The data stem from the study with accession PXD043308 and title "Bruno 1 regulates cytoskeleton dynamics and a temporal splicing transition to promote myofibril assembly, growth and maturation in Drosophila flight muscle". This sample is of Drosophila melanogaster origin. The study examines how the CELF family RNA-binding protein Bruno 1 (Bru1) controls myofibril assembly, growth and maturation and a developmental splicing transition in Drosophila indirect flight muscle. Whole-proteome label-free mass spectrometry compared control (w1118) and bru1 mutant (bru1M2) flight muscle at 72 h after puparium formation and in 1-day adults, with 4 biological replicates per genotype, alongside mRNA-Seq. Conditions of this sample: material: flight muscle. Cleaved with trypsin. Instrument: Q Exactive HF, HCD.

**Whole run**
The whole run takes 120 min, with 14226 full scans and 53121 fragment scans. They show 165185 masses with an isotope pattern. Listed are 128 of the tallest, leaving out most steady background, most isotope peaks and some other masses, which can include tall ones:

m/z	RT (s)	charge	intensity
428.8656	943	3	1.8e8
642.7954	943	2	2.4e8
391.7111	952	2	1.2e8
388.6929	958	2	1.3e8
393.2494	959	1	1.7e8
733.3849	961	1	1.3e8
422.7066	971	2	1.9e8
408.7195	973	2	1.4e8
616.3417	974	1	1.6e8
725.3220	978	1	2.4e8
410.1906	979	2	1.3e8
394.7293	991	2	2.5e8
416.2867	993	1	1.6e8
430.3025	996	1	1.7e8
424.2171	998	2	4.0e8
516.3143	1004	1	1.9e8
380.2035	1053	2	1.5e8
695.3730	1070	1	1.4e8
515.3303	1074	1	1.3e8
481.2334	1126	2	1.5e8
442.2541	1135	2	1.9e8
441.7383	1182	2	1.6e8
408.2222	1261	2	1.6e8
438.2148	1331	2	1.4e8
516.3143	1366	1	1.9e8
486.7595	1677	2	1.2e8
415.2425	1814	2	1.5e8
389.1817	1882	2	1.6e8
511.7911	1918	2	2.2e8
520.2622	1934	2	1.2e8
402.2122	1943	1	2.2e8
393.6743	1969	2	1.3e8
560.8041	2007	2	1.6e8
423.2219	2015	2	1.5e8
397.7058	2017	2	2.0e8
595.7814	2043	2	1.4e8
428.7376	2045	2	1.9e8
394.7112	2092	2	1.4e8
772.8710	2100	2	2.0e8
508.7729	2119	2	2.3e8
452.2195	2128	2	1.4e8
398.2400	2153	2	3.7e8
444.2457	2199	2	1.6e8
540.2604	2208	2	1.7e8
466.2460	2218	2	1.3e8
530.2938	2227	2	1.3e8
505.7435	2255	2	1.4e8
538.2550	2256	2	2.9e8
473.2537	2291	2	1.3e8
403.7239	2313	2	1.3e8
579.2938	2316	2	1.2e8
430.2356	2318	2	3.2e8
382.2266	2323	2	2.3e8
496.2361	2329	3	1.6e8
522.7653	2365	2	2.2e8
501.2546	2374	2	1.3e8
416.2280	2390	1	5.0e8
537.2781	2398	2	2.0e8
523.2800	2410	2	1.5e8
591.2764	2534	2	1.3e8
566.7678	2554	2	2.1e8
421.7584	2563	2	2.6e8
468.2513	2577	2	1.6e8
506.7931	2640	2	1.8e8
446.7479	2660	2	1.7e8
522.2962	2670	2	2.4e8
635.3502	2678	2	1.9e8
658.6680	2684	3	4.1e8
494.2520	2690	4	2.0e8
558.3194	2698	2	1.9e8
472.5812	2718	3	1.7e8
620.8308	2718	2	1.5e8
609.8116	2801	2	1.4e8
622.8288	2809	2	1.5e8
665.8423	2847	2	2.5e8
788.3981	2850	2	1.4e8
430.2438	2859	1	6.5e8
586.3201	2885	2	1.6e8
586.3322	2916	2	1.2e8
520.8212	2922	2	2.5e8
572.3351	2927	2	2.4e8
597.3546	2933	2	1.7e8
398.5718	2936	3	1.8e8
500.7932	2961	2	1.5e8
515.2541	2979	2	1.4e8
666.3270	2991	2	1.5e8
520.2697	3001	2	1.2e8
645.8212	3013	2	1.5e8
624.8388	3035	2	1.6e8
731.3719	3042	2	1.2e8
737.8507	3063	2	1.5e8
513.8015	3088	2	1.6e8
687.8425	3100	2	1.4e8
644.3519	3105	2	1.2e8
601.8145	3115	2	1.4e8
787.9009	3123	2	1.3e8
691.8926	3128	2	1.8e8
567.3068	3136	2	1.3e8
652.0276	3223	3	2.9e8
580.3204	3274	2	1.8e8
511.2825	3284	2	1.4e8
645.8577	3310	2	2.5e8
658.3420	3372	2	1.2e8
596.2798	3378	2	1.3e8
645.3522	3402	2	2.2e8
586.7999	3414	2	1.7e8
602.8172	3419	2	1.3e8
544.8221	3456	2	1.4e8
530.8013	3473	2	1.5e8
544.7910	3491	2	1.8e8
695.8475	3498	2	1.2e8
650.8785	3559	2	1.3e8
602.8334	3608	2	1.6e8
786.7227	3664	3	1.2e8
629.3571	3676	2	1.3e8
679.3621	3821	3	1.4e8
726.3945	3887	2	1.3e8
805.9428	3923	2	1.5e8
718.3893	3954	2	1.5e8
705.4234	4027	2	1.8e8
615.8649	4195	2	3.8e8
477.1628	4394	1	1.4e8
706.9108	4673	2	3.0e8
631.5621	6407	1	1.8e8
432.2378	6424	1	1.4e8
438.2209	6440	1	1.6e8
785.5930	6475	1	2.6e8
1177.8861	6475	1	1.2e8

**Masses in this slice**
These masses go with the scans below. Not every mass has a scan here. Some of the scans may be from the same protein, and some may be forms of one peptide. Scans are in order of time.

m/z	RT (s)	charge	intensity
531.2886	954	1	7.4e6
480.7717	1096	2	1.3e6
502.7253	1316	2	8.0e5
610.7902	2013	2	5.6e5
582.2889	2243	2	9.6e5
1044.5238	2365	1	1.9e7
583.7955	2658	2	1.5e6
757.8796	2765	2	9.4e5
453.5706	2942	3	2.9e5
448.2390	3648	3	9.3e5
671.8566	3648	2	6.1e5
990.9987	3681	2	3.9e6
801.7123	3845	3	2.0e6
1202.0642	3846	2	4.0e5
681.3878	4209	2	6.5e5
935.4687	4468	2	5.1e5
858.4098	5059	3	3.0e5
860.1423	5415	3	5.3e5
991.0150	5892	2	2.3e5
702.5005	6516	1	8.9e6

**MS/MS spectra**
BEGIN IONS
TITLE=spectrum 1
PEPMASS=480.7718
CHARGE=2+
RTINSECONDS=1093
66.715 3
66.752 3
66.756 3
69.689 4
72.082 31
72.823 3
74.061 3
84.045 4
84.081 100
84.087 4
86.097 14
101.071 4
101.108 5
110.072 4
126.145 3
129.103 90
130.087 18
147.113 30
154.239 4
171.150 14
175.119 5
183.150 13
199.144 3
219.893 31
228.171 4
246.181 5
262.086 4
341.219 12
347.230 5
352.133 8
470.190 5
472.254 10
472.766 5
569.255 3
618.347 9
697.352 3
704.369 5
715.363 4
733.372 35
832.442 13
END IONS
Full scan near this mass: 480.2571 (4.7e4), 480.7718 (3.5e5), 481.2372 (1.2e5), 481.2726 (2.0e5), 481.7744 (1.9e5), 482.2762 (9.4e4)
Candidate peptides: {"KVDAAETVK": "99%"}
From: cAMP-dependent protein kinase catalytic subunit 1 (Pka-C1, P12370)
Fragment assignments:
* 147.113 = y1+
* 246.181 = y2+
* 347.230 = y3+
* 618.347 = y6+
* 733.372 = y7+
* 832.442 = y8+
* 228.171 = b2+
* 715.363 = b7+
* 129.103 = y1-H2O+
* 130.087 = y1-NH3+
* 697.352 = b7-H2O+
* 101.108 = a1+
* 472.254 = precursor-NH3++
* 72.082 = immonium V
* 74.061 = immonium T
* 84.045 = immonium E-H2O
* 84.081 = immonium K-NH3

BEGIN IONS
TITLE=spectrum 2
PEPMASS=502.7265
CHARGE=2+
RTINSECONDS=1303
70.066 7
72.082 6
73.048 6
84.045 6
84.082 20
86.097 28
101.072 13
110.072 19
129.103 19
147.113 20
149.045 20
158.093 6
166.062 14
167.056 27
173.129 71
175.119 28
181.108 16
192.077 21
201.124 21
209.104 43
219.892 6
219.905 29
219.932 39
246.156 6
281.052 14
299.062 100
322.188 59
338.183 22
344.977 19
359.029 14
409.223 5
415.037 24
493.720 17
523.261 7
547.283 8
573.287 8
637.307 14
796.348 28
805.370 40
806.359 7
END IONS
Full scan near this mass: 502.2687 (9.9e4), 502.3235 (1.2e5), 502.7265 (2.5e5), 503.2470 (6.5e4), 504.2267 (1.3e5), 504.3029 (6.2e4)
Candidate peptides: {"AHTEEDFR": "90%"}
From: RE70333p (cg1316, Q9VZE4)
Fragment assignments:
* 175.119 = y1+
* 322.188 = y2+
* 796.348 = y6+
* 209.104 = b2+
* 158.093 = y1-NH3+
* 181.108 = a2+
* 493.720 = precursor-H2O++
* 84.045 = immonium E-H2O
* 110.072 = immonium H

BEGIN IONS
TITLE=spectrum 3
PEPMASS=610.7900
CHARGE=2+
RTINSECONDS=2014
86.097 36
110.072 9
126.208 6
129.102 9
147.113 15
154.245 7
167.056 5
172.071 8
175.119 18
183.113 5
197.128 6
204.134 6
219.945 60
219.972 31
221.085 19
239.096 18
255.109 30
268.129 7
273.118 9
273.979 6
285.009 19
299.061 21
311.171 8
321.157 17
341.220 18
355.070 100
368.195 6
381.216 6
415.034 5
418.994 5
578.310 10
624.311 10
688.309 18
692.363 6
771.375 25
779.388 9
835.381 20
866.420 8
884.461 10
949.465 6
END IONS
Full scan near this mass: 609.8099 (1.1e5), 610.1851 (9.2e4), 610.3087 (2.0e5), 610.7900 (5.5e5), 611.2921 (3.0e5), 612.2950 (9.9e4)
Candidate peptides: {"NGTLFAM(+15.99)EHGK": "99%"}
From: Large ribosomal subunit protein bL27m (mRpL27-RA, B5RJ05)
Fragment assignments:
* 147.113 = y1+
* 204.134 = y2+
* 688.309 = y6+
* 835.381 = y7+
* 172.071 = b2+
* 273.118 = b3+
* 129.102 = y1-H2O+
* 624.311 = y6-CH4SO+
* 771.375 = y7-CH4SO+
* 884.461 = y8-CH4SO+
* 255.109 = b3-H2O+
* 368.195 = b4-H2O+
* 86.097 = immonium L/I
* 110.072 = immonium H

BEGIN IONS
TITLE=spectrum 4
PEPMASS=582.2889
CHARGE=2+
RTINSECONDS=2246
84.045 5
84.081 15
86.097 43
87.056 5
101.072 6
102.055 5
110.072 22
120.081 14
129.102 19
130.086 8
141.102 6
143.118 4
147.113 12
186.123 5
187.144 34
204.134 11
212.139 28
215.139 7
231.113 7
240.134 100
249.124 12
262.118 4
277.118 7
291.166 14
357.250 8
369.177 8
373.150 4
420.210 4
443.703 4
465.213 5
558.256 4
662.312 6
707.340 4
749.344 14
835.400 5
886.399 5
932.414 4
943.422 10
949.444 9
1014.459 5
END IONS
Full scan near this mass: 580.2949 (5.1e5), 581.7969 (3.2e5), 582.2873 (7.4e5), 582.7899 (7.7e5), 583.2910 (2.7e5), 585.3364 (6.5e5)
Candidate peptides: {"TLNGAEIC(+57.02)GTK": "98%"}
From: RE70333p (cg1316, Q9VZE4)
Fragment assignments:
* 147.113 = y1+
* 465.213 = y4+
* 707.340 = y6+
* 835.400 = y8+
* 949.444 = y9+
* 215.139 = b2+
* 129.102 = y1-H2O+
* 130.086 = y1-NH3+
* 932.414 = y9-NH3+
* 369.177 = b4-NH3+
* 187.144 = a2+
* 84.045 = immonium E-H2O
* 84.081 = immonium K-NH3
* 86.097 = immonium L/I
* 87.056 = immonium N
* 102.055 = immonium E

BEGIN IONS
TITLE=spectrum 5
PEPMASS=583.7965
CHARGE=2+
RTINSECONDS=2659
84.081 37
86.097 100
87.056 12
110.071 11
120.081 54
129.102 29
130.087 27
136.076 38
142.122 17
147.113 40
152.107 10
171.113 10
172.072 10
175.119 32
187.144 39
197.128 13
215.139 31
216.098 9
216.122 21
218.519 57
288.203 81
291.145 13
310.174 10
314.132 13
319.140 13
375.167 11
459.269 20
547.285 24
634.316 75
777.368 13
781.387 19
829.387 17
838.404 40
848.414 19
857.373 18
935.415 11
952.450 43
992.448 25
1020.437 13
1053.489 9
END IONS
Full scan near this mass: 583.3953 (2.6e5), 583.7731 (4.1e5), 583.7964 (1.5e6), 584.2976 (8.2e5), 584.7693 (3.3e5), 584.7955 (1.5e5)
Candidate peptides: {"LTNGFSGSDLR": "99%"}
From: GH08677p (nmd, Q9VL02)
Fragment assignments:
* 175.119 = y1+
* 288.203 = y2+
* 547.285 = y5+
* 634.316 = y6+
* 781.387 = y7+
* 838.404 = y8+
* 952.450 = y9+
* 1053.489 = y10+
* 215.139 = b2+
* 935.415 = y9-NH3+
* 197.128 = b2-H2O+
* 187.144 = a2+
* 172.072 = internal NG
* 216.098 = internal TN
* 319.140 = internal NGF
* 86.097 = immonium L/I
* 87.056 = immonium N
* 120.081 = immonium F

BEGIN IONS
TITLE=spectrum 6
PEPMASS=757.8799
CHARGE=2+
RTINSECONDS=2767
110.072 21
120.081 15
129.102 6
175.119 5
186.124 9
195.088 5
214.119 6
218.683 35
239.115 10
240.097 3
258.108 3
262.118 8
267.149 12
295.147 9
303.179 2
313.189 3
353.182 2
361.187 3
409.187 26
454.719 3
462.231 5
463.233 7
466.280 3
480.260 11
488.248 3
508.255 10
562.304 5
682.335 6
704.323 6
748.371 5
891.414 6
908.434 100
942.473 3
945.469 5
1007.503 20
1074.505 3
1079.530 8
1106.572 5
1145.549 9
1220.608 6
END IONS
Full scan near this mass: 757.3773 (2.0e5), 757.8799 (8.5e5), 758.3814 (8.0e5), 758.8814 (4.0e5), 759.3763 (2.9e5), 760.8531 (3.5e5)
Candidate peptides: {"FFNVVPENQHQR": "99%"}
From: Large ribosomal subunit protein bL27m (mRpL27-RA, B5RJ05)
Fragment assignments:
* 175.119 = y1+
* 303.179 = y2+
* 682.335 = y5+
* 908.434 = y7+
* 454.719 = y7++
* 1007.503 = y8+
* 1106.572 = y9+
* 1220.608 = y10+
* 295.147 = b2+
* 409.187 = b3+
* 508.255 = b4+
* 891.414 = y7-NH3+
* 267.149 = a2+
* 480.260 = a4+
* 186.124 = internal NV-CO
* 214.119 = internal NV
* 262.118 = internal FN
* 313.189 = internal NVV
* 361.187 = internal FNV
* 110.072 = immonium H
* 120.081 = immonium F

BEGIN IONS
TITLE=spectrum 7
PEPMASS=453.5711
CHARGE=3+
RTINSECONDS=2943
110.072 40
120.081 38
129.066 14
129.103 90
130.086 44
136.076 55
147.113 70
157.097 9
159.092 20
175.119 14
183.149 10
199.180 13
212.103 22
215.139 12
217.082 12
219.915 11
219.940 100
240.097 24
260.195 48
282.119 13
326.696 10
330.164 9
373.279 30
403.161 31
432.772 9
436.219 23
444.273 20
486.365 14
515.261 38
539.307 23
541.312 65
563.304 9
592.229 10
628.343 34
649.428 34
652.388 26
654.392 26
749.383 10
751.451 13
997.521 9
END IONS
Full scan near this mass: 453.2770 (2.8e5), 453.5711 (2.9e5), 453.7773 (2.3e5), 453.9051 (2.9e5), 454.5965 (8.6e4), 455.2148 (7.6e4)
Candidate peptides: {"ITM(+15.99)DDLLGSHLK": "99%"}
From: GH08677p (nmd, Q9VL02)
Fragment assignments:
* 147.113 = y1+
* 260.195 = y2+
* 541.312 = y5+
* 654.392 = y6+
* 997.521 = y9+
* 215.139 = b2+
* 592.229 = b5+
* 129.103 = y1-H2O+
* 130.086 = y1-NH3+
* 282.119 = internal GSH
* 110.072 = immonium H

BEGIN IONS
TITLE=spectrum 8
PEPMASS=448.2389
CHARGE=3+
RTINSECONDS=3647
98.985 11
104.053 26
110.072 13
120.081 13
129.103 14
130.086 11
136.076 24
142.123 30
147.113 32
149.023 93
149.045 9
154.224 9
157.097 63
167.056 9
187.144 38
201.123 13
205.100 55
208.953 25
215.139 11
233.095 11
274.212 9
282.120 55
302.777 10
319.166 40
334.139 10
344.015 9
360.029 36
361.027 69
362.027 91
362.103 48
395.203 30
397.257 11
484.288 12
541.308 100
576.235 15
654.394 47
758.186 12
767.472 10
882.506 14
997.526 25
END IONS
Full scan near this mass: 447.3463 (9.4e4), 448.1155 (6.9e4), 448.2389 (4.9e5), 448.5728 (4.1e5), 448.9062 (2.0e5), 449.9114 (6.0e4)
Against scan 7, this peptide measures about 16.00 Da lighter. Shared peaks include that scan's b2+, y1+, y5+, y6+ and y9+. Moved by the same mass: that scan's b5+ to 576.235.
Candidate peptides: {"ITMDDLLGSHLK": "99%"}
From: GH08677p (nmd, Q9VL02)
Fragment assignments:
* 147.113 = y1+
* 397.257 = y3+
* 484.288 = y4+
* 541.308 = y5+
* 654.394 = y6+
* 767.472 = y7+
* 882.506 = y8+
* 997.526 = y9+
* 215.139 = b2+
* 576.235 = b5+
* 129.103 = y1-H2O+
* 130.086 = y1-NH3+
* 187.144 = a2+
* 282.120 = internal GSH
* 362.103 = internal MDD
* 395.203 = internal LGSH
* 104.053 = immonium M
* 110.072 = immonium H

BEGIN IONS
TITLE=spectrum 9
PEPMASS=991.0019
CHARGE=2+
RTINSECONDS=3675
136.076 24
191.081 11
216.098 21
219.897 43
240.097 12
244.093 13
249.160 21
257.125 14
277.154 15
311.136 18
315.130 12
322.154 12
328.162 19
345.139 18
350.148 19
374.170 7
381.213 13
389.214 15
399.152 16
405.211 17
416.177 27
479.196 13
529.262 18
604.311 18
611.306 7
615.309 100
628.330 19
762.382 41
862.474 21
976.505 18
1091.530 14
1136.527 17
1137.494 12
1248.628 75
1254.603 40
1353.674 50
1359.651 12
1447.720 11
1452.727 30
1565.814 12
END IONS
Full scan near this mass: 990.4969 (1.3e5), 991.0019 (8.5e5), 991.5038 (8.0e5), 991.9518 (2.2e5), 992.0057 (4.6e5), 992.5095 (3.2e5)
Candidate peptides: {"TNEALVVYDNPEAAIYAK": "99%"}
From: RE70333p (cg1316, Q9VZE4)
Fragment assignments:
* 381.213 = y3+
* 862.474 = y8+
* 976.505 = y9+
* 1091.530 = y10+
* 1254.603 = y11+
* 1353.674 = y12+
* 1452.727 = y13+
* 1565.814 = y14+
* 216.098 = b2+
* 345.139 = b3+
* 416.177 = b4+
* 529.262 = b5+
* 628.330 = b6+
* 399.152 = b4-NH3+
* 611.306 = b6-NH3+
* 315.130 = internal NEA
* 136.076 = immonium Y

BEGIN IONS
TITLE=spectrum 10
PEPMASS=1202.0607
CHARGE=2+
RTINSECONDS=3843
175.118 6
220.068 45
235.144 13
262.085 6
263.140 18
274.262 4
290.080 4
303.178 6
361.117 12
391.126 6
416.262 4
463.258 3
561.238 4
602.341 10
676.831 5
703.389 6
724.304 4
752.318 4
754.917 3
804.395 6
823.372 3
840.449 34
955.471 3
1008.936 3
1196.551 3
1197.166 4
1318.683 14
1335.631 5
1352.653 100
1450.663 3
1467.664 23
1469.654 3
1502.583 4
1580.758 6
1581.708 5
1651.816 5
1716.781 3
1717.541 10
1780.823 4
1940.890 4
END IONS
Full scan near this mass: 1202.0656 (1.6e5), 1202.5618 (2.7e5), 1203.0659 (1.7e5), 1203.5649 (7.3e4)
Candidate peptides: {"VYVTC(+57.02)EAIDPNWDHTWIQR": "99%"}
From: Large ribosomal subunit protein bL27m (mRpL27-RA, B5RJ05)
Fragment assignments:
* 175.118 = y1+
* 303.178 = y2+
* 416.262 = y3+
* 602.341 = y4+
* 703.389 = y5+
* 840.449 = y6+
* 955.471 = y7+
* 1352.653 = y10+
* 676.831 = y10++
* 1467.664 = y11+
* 1580.758 = y12+
* 1651.816 = y13+
* 1780.823 = y14+
* 1940.890 = y15+
* 263.140 = b2+
* 463.258 = b4+
* 752.318 = b6+
* 823.372 = b7+
* 1335.631 = y10-NH3+
* 1450.663 = y11-NH3+
* 235.144 = a2+
* 262.085 = internal TC(+57.02)
* 290.080 = internal C(+57.02)E
* 361.117 = internal C(+57.02)EA
* 391.126 = internal TC(+57.02)E

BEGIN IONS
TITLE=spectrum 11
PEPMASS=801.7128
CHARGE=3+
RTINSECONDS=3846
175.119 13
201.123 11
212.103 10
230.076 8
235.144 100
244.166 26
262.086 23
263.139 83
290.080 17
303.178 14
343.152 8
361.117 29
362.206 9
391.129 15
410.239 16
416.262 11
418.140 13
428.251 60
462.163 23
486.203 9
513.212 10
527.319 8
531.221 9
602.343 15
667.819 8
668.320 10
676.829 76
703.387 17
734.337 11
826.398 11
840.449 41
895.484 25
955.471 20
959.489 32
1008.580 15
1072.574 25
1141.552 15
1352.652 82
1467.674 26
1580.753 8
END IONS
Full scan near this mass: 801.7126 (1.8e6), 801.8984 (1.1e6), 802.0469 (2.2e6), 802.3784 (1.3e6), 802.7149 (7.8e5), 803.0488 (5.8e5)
Same neutral mass as scan 10, in a different charge state and at about the same time. The peaks in common include that scan's y4+, y5+, y6+, y7+, y10+, y10++, y11+ and y12+.
Candidate peptides: {"VYVTC(+57.02)EAIDPNWDHTWIQR": "99%"}
From: Large ribosomal subunit protein bL27m (mRpL27-RA, B5RJ05)
Fragment assignments:
* 175.119 = y1+
* 303.178 = y2+
* 416.262 = y3+
* 602.343 = y4+
* 703.387 = y5+
* 840.449 = y6+
* 955.471 = y7+
* 1141.552 = y8+
* 1352.652 = y10+
* 676.829 = y10++
* 1467.674 = y11+
* 734.337 = y11++
* 1580.753 = y12+
* 826.398 = y13++
* 263.139 = b2+
* 362.206 = b3+
* 667.819 = y10-H2O++
* 668.320 = y10-NH3++
* 235.144 = a2+
* 201.123 = internal VT
* 212.103 = internal PN
* 262.086 = internal TC(+57.02)
* 290.080 = internal C(+57.02)E
* 361.117 = internal C(+57.02)EA
* 391.129 = internal TC(+57.02)E
* 462.163 = internal TC(+57.02)EA
* 513.212 = internal DPNW
Apparently also in the isolation window: GMNDLLGM(+15.99)DLVPSPK, 2+, precursor 801.90. Ions: y2+ 244.166, b4+ 418.140, y4+ 428.251, y5+ 527.319, b5+ 531.221, y9+ 959.489, y10+ 1072.574

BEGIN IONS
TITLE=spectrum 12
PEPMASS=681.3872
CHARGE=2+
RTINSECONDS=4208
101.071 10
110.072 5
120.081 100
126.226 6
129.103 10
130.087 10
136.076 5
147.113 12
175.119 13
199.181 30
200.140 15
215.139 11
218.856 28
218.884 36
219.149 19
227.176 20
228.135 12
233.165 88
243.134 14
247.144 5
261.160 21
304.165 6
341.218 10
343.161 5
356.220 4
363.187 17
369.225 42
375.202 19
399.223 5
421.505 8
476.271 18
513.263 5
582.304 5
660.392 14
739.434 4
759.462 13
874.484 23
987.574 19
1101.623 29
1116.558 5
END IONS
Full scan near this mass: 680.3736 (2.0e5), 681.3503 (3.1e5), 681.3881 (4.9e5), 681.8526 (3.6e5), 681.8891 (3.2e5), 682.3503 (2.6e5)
Candidate peptides: {"FINLDVAILTDK": "99%"}
From: GH08677p (nmd, Q9VL02)
Fragment assignments:
* 147.113 = y1+
* 363.187 = y3+
* 476.271 = y4+
* 660.392 = y6+
* 759.462 = y7+
* 874.484 = y8+
* 987.574 = y9+
* 1101.623 = y10+
* 261.160 = b2+
* 375.202 = b3+
* 129.103 = y1-H2O+
* 130.087 = y1-NH3+
* 233.165 = a2+
* 199.181 = internal IL-CO
* 200.140 = internal IN-CO
* 215.139 = internal LT
* 227.176 = internal IL
* 228.135 = internal IN
* 341.218 = internal INL
* 343.161 = internal NLD
* 399.223 = internal LDVA
* 120.081 = immonium F

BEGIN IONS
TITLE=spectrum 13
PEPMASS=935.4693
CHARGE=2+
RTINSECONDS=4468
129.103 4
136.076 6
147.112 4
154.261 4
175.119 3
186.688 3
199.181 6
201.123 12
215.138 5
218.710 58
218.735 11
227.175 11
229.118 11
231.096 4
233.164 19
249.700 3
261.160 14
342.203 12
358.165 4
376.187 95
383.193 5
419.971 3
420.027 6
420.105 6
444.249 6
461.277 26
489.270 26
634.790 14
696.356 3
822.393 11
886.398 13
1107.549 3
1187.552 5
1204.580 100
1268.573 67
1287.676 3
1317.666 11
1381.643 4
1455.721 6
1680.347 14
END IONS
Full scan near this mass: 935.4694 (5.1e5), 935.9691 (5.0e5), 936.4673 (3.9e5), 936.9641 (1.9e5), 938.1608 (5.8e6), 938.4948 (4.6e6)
Candidate peptides: {"LFDIIPGLDYC(+57.02)QIM(+15.99)R": "90%"}
From: RE70333p (cg1316, Q9VZE4)
Fragment assignments:
* 175.119 = y1+
* 886.398 = y6+
* 1268.573 = y10+
* 634.790 = y10++
* 1381.643 = y11+
* 261.160 = b2+
* 376.187 = b3+
* 489.270 = b4+
* 822.393 = y6-CH4SO+
* 1204.580 = y10-CH4SO+
* 1317.666 = y11-CH4SO+
* 233.164 = a2+
* 461.277 = a4+
* 199.181 = internal II-CO
* 201.123 = internal DI-CO
* 227.175 = internal II
* 229.118 = internal DI
* 342.203 = internal DII
* 383.193 = internal PGLD
* 136.076 = immonium Y

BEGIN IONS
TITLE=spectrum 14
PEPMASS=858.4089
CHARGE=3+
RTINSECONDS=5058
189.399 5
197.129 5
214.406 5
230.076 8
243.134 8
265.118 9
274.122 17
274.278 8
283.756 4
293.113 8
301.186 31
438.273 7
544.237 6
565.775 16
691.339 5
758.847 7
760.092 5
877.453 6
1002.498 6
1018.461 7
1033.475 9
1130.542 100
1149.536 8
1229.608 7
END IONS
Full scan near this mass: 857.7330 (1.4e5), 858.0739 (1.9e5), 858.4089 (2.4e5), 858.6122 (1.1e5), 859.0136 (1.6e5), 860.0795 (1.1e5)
Candidate peptides: {"DNSNLYMVLEYVPGGEMFSHLR picked at isotope +2": "60%"}
From: cAMP-dependent protein kinase catalytic subunit 1 (Pka-C1, P12370), if the peptide is right
Fragment assignments:
* 1033.475 = y9+
* 1130.542 = y10+
* 565.775 = y10++
* 1229.608 = y11+
* 230.076 = b2+
* 544.237 = b5+
* 197.129 = internal VP
* 243.134 = internal LE
* 265.118 = internal EY-CO
* 293.113 = internal EY

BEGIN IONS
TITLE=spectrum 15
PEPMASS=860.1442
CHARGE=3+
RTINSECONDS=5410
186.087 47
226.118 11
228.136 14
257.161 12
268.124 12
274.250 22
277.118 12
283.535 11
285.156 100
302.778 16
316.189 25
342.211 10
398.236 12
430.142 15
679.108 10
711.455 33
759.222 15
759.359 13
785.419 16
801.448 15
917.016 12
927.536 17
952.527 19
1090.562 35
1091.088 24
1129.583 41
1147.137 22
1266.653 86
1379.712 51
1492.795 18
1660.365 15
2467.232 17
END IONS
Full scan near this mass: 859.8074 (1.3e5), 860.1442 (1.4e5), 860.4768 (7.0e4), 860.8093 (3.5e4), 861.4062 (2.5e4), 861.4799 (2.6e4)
Candidate peptides: no peptide assigned

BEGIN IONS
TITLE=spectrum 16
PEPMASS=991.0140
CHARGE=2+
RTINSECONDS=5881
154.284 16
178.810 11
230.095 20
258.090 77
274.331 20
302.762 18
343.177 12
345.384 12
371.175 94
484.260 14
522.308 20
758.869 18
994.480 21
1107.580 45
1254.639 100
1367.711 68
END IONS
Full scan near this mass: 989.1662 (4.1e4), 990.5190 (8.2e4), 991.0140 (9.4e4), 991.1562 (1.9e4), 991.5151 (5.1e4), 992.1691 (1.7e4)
Candidate peptides: {"IEPC(+57.02)IIFIDEIDSFLR picked at isotope +1": "90%"}
From: GH08677p (nmd, Q9VL02)
Fragment assignments:
* 522.308 = y4+
* 994.480 = y8+
* 1107.580 = y9+
* 1254.639 = y10+
* 1367.711 = y11+
* 230.095 = internal PC(+57.02)-CO
* 258.090 = internal PC(+57.02)
* 371.175 = internal PC(+57.02)I
* 484.260 = internal PC(+57.02)II

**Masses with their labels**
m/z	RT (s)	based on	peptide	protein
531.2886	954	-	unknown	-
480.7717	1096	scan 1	KVDAAETVK	Pka-C1
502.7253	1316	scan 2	AHTEEDFR	RE70333p (Q9VZE4)
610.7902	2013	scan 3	NGTLFAM(+15.99)EHGK	mRpL27-RA
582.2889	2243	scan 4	TLNGAEIC(+57.02)GTK	RE70333p (Q9VZE4)
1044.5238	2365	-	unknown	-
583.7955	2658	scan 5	LTNGFSGSDLR	nmd
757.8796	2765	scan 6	FFNVVPENQHQR	mRpL27-RA
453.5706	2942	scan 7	ITM(+15.99)DDLLGSHLK	nmd
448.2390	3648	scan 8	ITMDDLLGSHLK	nmd
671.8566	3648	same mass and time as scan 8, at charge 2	ITMDDLLGSHLK	nmd
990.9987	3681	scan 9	TNEALVVYDNPEAAIYAK	RE70333p (Q9VZE4)
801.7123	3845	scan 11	VYVTC(+57.02)EAIDPNWDHTWIQR	mRpL27-RA
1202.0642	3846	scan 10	VYVTC(+57.02)EAIDPNWDHTWIQR	mRpL27-RA
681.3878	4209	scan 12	FINLDVAILTDK	nmd
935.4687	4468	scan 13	LFDIIPGLDYC(+57.02)QIM(+15.99)R	RE70333p (Q9VZE4)
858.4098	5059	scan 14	DNSNLYMVLEYVPGGEMFSHLR picked at isotope +2 (uncertain)	Pka-C1, if the peptide is right
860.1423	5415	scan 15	unknown	-
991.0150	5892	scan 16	IEPC(+57.02)IIFIDEIDSFLR picked at isotope +1	nmd
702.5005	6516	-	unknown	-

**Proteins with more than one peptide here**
- Scans 2, 4, 9 and 13: 4 peptides of RE70333p (cg1316, Q9VZE4). These scans cover residues 37-44, 285-299, 305-322 and 435-445 of its 470 residues.
- Scans 3, 6, 10 and 11: 3 peptides of Large ribosomal subunit protein bL27m (mRpL27-RA, B5RJ05). These scans cover residues 96-125 and 139-150 of its 157 residues.
- Scans 5, 7, 8, 12 and 16: 4 peptides of GH08677p (nmd, Q9VL02). These scans cover residues 160-171, 190-205, 296-306 and 338-349 of its 369 residues.